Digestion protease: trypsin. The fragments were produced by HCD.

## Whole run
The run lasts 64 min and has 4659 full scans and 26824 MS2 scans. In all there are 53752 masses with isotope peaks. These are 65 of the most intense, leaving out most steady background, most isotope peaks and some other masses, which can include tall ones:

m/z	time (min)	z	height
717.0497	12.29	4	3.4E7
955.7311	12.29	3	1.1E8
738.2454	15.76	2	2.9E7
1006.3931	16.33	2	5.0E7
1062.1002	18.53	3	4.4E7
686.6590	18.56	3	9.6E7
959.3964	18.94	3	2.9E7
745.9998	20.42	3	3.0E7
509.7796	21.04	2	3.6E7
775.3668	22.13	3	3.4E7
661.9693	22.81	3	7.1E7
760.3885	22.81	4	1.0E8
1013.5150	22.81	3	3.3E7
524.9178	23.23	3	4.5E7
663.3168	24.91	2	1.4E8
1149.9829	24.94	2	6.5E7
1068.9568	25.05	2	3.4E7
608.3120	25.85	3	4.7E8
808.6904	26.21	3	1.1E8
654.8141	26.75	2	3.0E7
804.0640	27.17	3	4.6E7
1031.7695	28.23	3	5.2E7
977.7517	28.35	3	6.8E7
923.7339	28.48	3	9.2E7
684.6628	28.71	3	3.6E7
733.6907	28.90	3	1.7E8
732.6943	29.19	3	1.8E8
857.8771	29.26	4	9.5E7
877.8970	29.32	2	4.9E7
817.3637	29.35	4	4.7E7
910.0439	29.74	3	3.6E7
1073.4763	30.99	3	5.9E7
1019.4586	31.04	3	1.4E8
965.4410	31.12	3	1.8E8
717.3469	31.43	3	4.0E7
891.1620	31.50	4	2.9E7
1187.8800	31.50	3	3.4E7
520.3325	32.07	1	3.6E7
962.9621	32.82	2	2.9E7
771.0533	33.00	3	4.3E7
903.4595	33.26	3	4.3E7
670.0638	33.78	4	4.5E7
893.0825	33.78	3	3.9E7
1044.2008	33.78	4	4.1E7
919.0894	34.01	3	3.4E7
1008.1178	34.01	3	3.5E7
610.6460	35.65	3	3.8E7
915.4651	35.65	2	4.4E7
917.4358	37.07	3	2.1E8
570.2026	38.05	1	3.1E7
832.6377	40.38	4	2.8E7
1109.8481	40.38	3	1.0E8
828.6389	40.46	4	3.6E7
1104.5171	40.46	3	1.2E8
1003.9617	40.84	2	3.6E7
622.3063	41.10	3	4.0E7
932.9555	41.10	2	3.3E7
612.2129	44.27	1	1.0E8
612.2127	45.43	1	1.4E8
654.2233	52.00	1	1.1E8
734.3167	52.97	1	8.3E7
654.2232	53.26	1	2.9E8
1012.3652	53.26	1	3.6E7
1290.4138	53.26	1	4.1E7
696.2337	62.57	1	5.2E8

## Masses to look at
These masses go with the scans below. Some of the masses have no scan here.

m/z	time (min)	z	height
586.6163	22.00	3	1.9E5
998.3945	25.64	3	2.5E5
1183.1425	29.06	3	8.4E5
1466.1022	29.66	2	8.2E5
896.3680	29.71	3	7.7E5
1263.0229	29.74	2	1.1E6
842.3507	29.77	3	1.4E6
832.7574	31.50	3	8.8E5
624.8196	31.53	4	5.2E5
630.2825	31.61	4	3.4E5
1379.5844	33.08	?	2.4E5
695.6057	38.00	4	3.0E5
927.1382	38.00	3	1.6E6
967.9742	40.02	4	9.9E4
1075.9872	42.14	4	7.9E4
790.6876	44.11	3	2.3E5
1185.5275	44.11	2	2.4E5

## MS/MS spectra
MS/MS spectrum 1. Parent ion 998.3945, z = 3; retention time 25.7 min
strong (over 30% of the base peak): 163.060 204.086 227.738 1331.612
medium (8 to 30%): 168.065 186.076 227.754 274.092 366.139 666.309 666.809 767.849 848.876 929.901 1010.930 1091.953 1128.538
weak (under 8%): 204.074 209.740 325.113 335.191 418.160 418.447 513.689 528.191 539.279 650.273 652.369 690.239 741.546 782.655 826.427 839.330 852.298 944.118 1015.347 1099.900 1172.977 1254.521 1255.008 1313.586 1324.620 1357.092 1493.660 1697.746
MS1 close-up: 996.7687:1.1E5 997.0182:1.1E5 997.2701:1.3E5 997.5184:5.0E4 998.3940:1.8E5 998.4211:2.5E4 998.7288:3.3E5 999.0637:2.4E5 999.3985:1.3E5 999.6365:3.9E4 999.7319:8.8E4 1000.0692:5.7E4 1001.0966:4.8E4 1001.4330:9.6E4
Interpretation: GN[Glycan:HexNAc2Hex8Fuc1]M[Oxidation]SSLGFTSK (confidence 90%)
Ions assigned: 168.065 [HexNAc-2H2O oxonium]; 186.076 [HexNAc-H2O oxonium]; 204.086 [HexNAc oxonium]; 335.191 [y3]; 366.139 [HexHexNAc oxonium]; 528.191 [Hex2HexNAc oxonium]; 539.279 [y5]; 652.369 [y6]; 826.427 [y8]; 848.876 [Y2+Fuc²⁺]; 1493.660 [Y1+Fuc]

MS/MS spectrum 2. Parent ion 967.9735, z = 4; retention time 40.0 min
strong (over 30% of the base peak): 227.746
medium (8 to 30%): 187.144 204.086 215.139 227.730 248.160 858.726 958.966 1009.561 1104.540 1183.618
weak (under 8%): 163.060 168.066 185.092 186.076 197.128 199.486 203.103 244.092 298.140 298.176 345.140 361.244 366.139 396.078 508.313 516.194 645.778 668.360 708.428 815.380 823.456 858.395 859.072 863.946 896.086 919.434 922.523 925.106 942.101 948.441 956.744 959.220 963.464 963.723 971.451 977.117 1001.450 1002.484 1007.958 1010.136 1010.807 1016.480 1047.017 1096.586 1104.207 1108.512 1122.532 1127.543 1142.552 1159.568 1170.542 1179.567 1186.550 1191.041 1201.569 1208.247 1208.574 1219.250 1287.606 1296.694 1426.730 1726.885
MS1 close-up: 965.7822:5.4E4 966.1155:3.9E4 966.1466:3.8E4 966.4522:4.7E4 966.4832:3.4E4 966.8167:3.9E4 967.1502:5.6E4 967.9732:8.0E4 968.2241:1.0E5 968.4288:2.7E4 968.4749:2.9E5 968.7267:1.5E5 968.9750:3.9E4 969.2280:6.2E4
Interpretation: ITTQDPSSEVNEHLPQHSSQVEEISSSVDSLFITK (confidence 99%)
Ions assigned: 187.144 [a2]; 197.128 [b2-H2O]; 215.139 [b2]; 248.160 [y2]; 298.176 [b3-H2O]; 345.140 [int TQD]; 361.244 [y3]; 508.313 [y4]; 708.428 [y6]; 815.380 [b22³⁺]; 823.456 [y7]; 858.395 [b23³⁺]; 858.726 [b23³⁺+i]; 896.086 [b24³⁺]; 922.523 [y8]; 925.106 [b25³⁺]; 948.441 [b17-H2O²⁺]; 963.464 [p-H2O⁴⁺]; 963.723 [p-NH3⁴⁺]; 1009.561 [y9]; 1047.017 [y19²⁺]; 1096.586 [y10]; 1104.207 [y30³⁺]; 1104.540 [y30³⁺+i]; 1108.512 [b20²⁺]; 1142.552 [y31³⁺]; 1159.568 [y21²⁺]; 1183.618 [y11]; 1296.694 [y12]

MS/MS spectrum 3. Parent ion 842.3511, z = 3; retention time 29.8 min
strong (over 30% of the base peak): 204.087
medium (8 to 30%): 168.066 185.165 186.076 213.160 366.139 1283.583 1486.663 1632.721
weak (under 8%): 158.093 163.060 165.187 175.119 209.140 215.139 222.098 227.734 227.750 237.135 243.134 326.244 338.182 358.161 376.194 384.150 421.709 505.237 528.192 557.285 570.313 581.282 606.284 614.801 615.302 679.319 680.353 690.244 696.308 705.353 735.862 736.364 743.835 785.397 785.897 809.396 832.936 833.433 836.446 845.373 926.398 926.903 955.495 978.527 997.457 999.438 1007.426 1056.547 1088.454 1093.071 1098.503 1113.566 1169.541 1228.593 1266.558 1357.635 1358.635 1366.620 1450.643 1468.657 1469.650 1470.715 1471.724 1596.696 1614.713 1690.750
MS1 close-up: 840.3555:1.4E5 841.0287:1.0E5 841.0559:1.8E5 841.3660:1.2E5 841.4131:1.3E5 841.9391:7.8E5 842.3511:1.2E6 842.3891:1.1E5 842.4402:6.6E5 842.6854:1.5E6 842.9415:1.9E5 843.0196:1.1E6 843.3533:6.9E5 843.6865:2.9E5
Interpretation: N[Glycan:HexNAc3Hex3Fuc1]ATGMEVGWYR (confidence 90%)
Ions assigned: 158.093 [a2]; 168.066 [HexNAc-2H2O oxonium]; 175.119 [y1]; 186.076 [HexNAc-H2O oxonium]; 204.087 [HexNAc oxonium]; 338.182 [y2]; 366.139 [HexHexNAc oxonium]; 528.192 [Hex2HexNAc oxonium]; 581.282 [y4]; 680.353 [y5]; 743.835 [Y1²⁺]; 809.396 [y6]; 845.373 [Y2²⁺]; 926.398 [Y3²⁺]; 926.903 [Y3²⁺+i]; 997.457 [y8]; 1007.426 [Y4²⁺]; 1088.454 [Y5²⁺]; 1098.503 [y9]; 1169.541 [y10]; 1283.583 [Y0]; 1486.663 [Y1]; 1632.721 [Y1+Fuc]

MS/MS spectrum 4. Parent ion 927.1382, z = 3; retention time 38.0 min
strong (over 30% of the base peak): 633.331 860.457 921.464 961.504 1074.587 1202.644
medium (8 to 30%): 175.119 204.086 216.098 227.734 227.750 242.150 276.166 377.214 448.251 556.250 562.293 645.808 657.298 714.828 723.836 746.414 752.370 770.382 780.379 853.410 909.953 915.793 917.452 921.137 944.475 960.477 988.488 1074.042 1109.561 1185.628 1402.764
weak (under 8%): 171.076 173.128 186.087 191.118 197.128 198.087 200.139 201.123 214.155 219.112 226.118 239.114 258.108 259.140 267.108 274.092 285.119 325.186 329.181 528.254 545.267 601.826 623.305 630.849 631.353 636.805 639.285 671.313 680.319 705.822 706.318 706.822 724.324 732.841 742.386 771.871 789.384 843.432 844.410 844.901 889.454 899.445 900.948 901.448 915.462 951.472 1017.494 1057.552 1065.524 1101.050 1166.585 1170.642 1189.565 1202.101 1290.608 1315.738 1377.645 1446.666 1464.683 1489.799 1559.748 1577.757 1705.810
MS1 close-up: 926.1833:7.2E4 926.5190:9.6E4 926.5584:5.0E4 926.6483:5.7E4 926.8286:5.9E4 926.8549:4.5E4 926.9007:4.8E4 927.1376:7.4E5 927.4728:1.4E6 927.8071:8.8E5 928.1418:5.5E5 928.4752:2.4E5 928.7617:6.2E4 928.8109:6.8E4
Interpretation: FAAEHTIFASNTSSLQITNIANATTR (confidence 99%)
Ions assigned: 173.128 [int SL-CO]; 175.119 [y1]; 186.087 [int AN]; 191.118 [a2]; 198.087 [int NT-H2O]; 201.123 [int SL]; 214.155 [int LQ-CO]; 216.098 [int NT]; 219.112 [b2]; 239.114 [int HT]; 242.150 [int LQ]; 259.140 [y2-NH3]; 267.108 [int EH]; 276.166 [y2]; 329.181 [int SLQ]; 377.214 [y3]; 448.251 [y4]; 528.254 [a5]; 545.267 [y5-NH3]; 556.250 [b5]; 562.293 [y5]; 601.826 [y11²⁺]; 633.331 [y6]; 636.805 [b12-H2O²⁺]; 639.285 [b6-H2O]; 645.808 [b12²⁺]; 657.298 [b6]; 680.319 [b13-H2O²⁺]; 723.836 [b14-H2O²⁺]; 724.324 [b14-NH3²⁺]; 732.841 [b14²⁺]; 742.386 [a7]; 746.414 [y7]; 752.370 [b7-H2O]; 770.382 [b7]; 780.379 [b15-H2O²⁺]; 789.384 [b15²⁺]; 843.432 [y8-NH3]; 844.410 [b16-H2O²⁺]; 844.901 [b16-NH3²⁺]; 853.410 [b16²⁺]; 860.457 [y8]; 889.454 [a8]; 899.445 [b8-H2O]; 900.948 [b17-H2O²⁺]; 901.448 [b17-NH3²⁺]; 909.953 [b17²⁺]; 917.452 [b8]; 921.137 [p-H2O³⁺]; 921.464 [p-NH3³⁺]; 944.475 [y9-NH3]; 951.472 [b18-H2O²⁺]; 960.477 [b18²⁺]; 961.504 [y9]; 988.488 [b9]; 1017.494 [b19²⁺]; 1065.524 [b20-NH3²⁺]; 1074.042 [b20²⁺]; 1074.587 [y10]; 1101.050 [b21-NH3²⁺]; 1109.561 [b21²⁺]; 1166.585 [b22²⁺]; 1185.628 [y11-NH3]; 1189.565 [b11]; 1202.101 [b23²⁺]; 1202.644 [y11]; 1290.608 [b12]; 1315.738 [y12]; 1377.645 [b13]; 1402.764 [y13]; 1446.666 [b14-H2O]; 1464.683 [b14]; 1489.799 [y14]; 1559.748 [b15-H2O]; 1577.757 [b15]; 1705.810 [b16]

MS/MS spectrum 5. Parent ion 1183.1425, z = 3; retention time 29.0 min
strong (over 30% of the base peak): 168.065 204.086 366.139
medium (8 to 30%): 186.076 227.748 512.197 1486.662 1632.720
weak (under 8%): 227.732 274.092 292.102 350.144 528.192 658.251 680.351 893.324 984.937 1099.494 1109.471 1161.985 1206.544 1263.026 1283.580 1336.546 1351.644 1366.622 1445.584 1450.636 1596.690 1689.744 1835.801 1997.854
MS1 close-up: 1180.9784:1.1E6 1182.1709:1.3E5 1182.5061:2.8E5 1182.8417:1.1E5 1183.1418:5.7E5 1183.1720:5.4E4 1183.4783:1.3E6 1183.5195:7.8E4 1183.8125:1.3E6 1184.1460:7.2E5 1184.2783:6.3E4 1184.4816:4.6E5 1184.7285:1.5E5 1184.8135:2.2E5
Interpretation: N[Glycan:HexNAc5Hex5Fuc1NeuAc1]ATGMEVGWYR picked at isotope +1 (confidence 90%)
Ions assigned: 168.065 [HexNAc-2H2O oxonium]; 186.076 [HexNAc-H2O oxonium]; 204.086 [HexNAc oxonium]; 274.092 [NeuAc-H2O oxonium]; 292.102 [NeuAc oxonium]; 366.139 [HexHexNAc oxonium]; 512.197 [HexHexNAcFuc oxonium]; 528.192 [Hex2HexNAc oxonium]; 680.351 [y5]; 1109.471 [b10]; 1283.580 [Y0]; 1486.662 [Y1]; 1632.720 [Y1+Fuc]; 1689.744 [Y2]; 1835.801 [Y2+Fuc]

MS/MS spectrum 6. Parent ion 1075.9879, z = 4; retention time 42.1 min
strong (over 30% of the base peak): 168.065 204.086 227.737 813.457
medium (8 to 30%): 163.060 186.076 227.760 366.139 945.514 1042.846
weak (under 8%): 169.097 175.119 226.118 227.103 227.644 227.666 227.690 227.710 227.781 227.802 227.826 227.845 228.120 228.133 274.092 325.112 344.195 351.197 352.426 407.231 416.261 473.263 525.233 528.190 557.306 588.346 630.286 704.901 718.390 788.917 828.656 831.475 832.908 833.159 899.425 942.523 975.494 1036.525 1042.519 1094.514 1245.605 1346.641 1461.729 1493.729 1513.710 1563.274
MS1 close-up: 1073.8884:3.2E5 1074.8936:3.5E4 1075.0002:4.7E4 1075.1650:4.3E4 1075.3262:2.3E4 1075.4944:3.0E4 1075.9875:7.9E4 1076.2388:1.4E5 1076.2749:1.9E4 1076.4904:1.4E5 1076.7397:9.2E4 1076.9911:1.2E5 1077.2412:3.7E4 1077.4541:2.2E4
Interpretation: none found

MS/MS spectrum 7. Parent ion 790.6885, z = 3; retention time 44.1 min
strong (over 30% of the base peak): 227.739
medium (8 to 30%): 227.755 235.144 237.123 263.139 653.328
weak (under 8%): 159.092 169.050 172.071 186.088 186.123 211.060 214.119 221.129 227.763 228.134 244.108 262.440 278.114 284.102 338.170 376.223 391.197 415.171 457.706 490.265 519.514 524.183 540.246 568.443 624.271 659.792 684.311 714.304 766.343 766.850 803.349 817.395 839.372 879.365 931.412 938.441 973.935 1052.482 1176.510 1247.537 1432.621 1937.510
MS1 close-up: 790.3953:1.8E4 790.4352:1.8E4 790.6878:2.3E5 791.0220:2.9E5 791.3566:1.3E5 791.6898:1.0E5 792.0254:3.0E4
Interpretation: VYINYYDMNAANVGWNGSTFA (confidence 99%)
Ions assigned: 159.092 [immonium W]; 235.144 [a2]; 237.123 [y2]; 263.139 [b2]; 338.170 [y3]; 376.223 [b3]; 391.197 [int YIN]; 415.171 [int GWNG]; 490.265 [b4]; 524.183 [int YDMN]; 653.328 [b5]; 839.372 [y8]; 931.412 [b7]; 938.441 [y9]; 1052.482 [y10]; 1176.510 [b9]; 1247.537 [b10]; 1432.621 [b12]

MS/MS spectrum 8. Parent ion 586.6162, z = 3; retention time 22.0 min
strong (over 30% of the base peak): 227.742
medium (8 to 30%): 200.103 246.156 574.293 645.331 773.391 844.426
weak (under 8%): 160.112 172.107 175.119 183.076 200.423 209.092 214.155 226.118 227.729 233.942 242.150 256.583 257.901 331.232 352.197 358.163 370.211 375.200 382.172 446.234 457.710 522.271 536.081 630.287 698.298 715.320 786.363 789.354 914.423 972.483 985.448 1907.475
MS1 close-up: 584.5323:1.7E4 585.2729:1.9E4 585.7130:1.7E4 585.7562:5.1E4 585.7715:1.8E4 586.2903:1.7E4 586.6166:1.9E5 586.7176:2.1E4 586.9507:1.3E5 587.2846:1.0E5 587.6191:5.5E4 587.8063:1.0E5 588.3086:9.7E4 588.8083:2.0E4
Interpretation: QIQGC[Carbamidomethyl]GAAQAQAQAEAR (confidence 99%)
Ions assigned: 172.107 [int AQ-CO]; 175.119 [y1]; 200.103 [int AQ]; 214.155 [a2]; 242.150 [b2]; 246.156 [y2]; 352.197 [b3-H2O]; 370.211 [b3]; 375.200 [y3]; 446.234 [y4]; 522.271 [y10²⁺]; 574.293 [y5]; 645.331 [y6]; 698.298 [b7-NH3]; 715.320 [b7]; 773.391 [y7]; 786.363 [b8]; 844.426 [y8]; 914.423 [b9]; 972.483 [y9]; 985.448 [b10]

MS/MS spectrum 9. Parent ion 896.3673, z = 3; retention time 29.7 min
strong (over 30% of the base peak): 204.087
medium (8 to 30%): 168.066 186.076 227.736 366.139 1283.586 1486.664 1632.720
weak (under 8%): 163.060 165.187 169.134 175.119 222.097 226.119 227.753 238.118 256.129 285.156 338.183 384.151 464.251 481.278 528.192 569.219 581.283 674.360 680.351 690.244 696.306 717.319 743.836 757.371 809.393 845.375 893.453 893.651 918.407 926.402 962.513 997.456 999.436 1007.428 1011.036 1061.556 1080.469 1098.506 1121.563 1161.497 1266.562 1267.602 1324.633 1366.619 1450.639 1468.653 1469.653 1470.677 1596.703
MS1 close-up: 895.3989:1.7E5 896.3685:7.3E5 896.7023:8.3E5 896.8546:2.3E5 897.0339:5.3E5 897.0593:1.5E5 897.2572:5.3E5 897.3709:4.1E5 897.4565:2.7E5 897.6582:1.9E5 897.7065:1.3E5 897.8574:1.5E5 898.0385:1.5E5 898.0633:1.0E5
Interpretation: N[Glycan:HexNAc3Hex4Fuc1]ATGMEVGWYR (confidence 90%)
Ions assigned: 168.066 [HexNAc-2H2O oxonium]; 175.119 [y1]; 186.076 [HexNAc-H2O oxonium]; 204.087 [HexNAc oxonium]; 338.183 [y2]; 366.139 [HexHexNAc oxonium]; 528.192 [Hex2HexNAc oxonium]; 581.283 [y4]; 680.351 [y5]; 743.836 [Y1²⁺]; 809.393 [y6]; 845.375 [Y2²⁺]; 918.407 [Y2+Fuc²⁺]; 926.402 [Y3²⁺]; 997.456 [y8]; 1007.428 [Y4²⁺]; 1098.506 [y9]; 1283.586 [Y0]; 1486.664 [Y1]; 1632.720 [Y1+Fuc]

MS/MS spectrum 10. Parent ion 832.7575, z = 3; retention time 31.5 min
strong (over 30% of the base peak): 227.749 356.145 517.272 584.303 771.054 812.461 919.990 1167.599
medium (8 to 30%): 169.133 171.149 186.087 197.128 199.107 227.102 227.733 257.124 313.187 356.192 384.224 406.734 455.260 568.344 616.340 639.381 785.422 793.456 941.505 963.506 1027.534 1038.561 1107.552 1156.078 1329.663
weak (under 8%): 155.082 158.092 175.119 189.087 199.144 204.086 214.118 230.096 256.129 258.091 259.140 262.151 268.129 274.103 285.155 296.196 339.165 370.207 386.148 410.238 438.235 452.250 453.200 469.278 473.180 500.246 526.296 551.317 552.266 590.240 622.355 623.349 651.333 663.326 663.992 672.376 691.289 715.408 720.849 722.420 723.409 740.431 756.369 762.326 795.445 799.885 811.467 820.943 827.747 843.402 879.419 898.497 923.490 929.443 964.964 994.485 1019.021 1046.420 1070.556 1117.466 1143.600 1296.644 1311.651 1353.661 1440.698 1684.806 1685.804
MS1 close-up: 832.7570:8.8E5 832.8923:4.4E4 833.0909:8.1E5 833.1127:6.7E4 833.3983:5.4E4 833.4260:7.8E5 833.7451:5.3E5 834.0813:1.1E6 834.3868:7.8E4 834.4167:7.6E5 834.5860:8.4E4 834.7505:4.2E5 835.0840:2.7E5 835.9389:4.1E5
Interpretation: VVNAAIATASSASGEPEEPVVPSASR (confidence 99%)
Ions assigned: 158.092 [y1-NH3]; 169.133 [int PV-CO]; 171.149 [a2]; 175.119 [y1]; 186.087 [int NA]; 197.128 [int PV]; 199.107 [int EP-CO]; 199.144 [b2]; 214.118 [int VN]; 227.102 [int EP]; 256.129 [int PSA]; 257.124 [int NAA]; 259.140 [y5²⁺]; 262.151 [y2]; 274.103 [int SGE]; 285.155 [int VNA]; 296.196 [int PVV]; 313.187 [b3]; 356.145 [int EPE]; 356.192 [int VNAA]; 370.207 [int NAAI]; 384.224 [b4]; 406.734 [y8²⁺]; 438.235 [b5-NH3]; 453.200 [int PEEP]; 455.260 [b5]; 500.246 [y5-NH3]; 517.272 [y5]; 551.317 [b6-NH3]; 552.266 [int PEEPV]; 568.344 [b6]; 584.303 [y11²⁺]; 616.340 [y6]; 622.355 [b7-NH3]; 639.381 [b7]; 651.333 [int PEEPVV]; 715.408 [y7]; 720.849 [y14²⁺]; 722.420 [b8-H2O]; 723.409 [b8-NH3]; 740.431 [b8]; 756.369 [y15²⁺]; 793.456 [b9-H2O]; 799.885 [y16²⁺]; 811.467 [b9]; 812.461 [y8]; 843.402 [y17²⁺]; 898.497 [b10]; 923.490 [y9-H2O]; 929.443 [y19²⁺]; 941.505 [y9]; 964.964 [y20²⁺]; 1038.561 [b12-H2O]; 1070.556 [y10]; 1143.600 [b13]; 1167.599 [y11]; 1296.644 [y12]; 1311.651 [b15-H2O]; 1329.663 [b15]; 1353.661 [y13]; 1440.698 [y14]; 1684.806 [b18]; 1685.804 [y17]

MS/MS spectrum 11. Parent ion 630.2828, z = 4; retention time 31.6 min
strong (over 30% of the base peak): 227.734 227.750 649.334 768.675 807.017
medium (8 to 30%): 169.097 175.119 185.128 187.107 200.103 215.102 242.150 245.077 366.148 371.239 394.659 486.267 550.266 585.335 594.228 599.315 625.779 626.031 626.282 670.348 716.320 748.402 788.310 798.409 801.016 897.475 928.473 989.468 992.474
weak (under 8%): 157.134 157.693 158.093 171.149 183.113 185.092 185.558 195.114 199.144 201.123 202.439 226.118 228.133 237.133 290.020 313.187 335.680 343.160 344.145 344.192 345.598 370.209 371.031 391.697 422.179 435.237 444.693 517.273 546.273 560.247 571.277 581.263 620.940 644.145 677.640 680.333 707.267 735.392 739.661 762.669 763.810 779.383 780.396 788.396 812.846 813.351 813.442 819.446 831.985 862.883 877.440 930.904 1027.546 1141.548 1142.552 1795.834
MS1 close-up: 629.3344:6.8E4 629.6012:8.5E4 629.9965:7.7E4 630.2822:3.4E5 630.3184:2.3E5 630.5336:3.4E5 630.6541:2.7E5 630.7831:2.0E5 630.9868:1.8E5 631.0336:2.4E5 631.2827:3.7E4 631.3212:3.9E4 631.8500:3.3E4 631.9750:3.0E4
Interpretation: VDSADGLHVVLYDC[Carbamidomethyl]SVGHGDC[Carbamidomethyl]SR (confidence 99%)
Ions assigned: 158.093 [y1-NH3]; 175.119 [y1]; 187.107 [a2]; 215.102 [b2]; 366.148 [y6²⁺]; 394.659 [y7²⁺]; 422.179 [y3]; 594.228 [y5]; 620.940 [y16³⁺]; 625.779 [p-H2O⁴⁺]; 626.031 [p-NH3⁴⁺]; 626.282 [p-NH3⁴⁺+i]; 677.640 [y18³⁺]; 739.661 [y20³⁺]; 768.675 [y21³⁺]; 788.310 [y7]; 807.017 [y22³⁺]; 812.846 [y14²⁺]; 813.351 [y14²⁺+i]; 930.904 [y16²⁺]

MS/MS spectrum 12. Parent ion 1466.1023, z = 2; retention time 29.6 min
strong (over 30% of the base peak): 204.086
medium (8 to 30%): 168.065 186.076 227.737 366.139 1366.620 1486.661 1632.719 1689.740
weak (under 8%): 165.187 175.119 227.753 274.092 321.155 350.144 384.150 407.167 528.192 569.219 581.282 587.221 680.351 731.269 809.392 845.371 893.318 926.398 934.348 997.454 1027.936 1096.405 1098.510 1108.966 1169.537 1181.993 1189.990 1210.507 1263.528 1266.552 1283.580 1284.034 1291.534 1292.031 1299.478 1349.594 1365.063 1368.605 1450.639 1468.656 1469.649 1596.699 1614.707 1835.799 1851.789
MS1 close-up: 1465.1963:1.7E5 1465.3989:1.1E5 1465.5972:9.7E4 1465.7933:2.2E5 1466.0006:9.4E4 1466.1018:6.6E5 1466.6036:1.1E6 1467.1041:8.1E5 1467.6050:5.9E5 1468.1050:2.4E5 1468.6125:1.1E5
Interpretation: N[Glycan:HexNAc5Hex3Fuc1]ATGMEVGWYR (confidence 90%)
Ions assigned: 168.065 [HexNAc-2H2O oxonium]; 175.119 [y1]; 186.076 [HexNAc-H2O oxonium]; 204.086 [HexNAc oxonium]; 321.155 [y2-NH3]; 366.139 [HexHexNAc oxonium]; 528.192 [Hex2HexNAc oxonium]; 581.282 [y4]; 680.351 [y5]; 809.392 [y6]; 845.371 [Y2²⁺]; 926.398 [Y3²⁺]; 997.454 [y8]; 1098.510 [y9]; 1169.537 [y10]; 1283.580 [Y0]; 1486.661 [Y1]; 1632.719 [Y1+Fuc]; 1689.740 [Y2]; 1835.799 [Y2+Fuc]; 1851.789 [Y3]

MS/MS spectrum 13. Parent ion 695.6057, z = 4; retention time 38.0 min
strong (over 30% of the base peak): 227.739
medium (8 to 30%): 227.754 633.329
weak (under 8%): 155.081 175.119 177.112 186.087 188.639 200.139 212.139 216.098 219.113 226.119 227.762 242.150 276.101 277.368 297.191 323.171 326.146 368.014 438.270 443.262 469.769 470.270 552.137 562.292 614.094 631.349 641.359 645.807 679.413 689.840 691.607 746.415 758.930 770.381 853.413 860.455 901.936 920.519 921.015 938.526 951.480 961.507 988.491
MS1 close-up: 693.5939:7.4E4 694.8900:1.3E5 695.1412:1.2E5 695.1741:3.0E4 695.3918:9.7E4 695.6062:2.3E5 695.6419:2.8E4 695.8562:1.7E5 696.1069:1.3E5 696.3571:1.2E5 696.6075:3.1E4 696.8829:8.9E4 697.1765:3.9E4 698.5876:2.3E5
The same neutral mass as scan 4, at another charge and at about the same time. Shared peaks include scan 4's b12²⁺, b16²⁺, y1, y5, y6, y7, y8 and y9.
Interpretation: FAAEHTIFASNTSSLQITNIANATTR (confidence 90%)
Ions assigned: 175.119 [y1]; 219.113 [b2]; 562.292 [y5]; 633.329 [y6]; 645.807 [b12²⁺]; 746.415 [y7]; 770.381 [b7]; 853.413 [b16²⁺]; 860.455 [y8]; 951.480 [b18-H2O²⁺]; 961.507 [y9]; 988.491 [b9]
Probably co-isolated: GPAVLPEPLKPQAAFPPQPSLPTPAQK [z=4] - 155.081 [b2]; 226.119 [b3]; 438.270 [b5]; 443.262 [y4]; 641.359 [y6]; 938.526 [y9]

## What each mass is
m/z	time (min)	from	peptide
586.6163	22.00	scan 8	QIQGC[Carbamidomethyl]GAAQAQAQAEAR
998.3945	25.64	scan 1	GN[Glycan:HexNAc2Hex8Fuc1]M[Oxidation]SSLGFTSK
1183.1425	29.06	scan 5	N[Glycan:HexNAc5Hex5Fuc1NeuAc1]ATGMEVGWYR picked at isotope +1
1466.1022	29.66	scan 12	N[Glycan:HexNAc5Hex3Fuc1]ATGMEVGWYR
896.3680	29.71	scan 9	N[Glycan:HexNAc3Hex4Fuc1]ATGMEVGWYR
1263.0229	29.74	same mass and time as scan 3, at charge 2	N[Glycan:HexNAc3Hex3Fuc1]ATGMEVGWYR
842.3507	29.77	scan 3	N[Glycan:HexNAc3Hex3Fuc1]ATGMEVGWYR
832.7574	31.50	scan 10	VVNAAIATASSASGEPEEPVVPSASR
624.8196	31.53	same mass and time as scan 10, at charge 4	VVNAAIATASSASGEPEEPVVPSASR
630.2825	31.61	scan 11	VDSADGLHVVLYDC[Carbamidomethyl]SVGHGDC[Carbamidomethyl]SR
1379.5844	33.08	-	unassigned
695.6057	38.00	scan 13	FAAEHTIFASNTSSLQITNIANATTR
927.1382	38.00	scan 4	FAAEHTIFASNTSSLQITNIANATTR
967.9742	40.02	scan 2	ITTQDPSSEVNEHLPQHSSQVEEISSSVDSLFITK
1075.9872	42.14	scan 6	unassigned
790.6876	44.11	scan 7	VYINYYDMNAANVGWNGSTFA
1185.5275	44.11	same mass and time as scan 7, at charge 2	VYINYYDMNAANVGWNGSTFA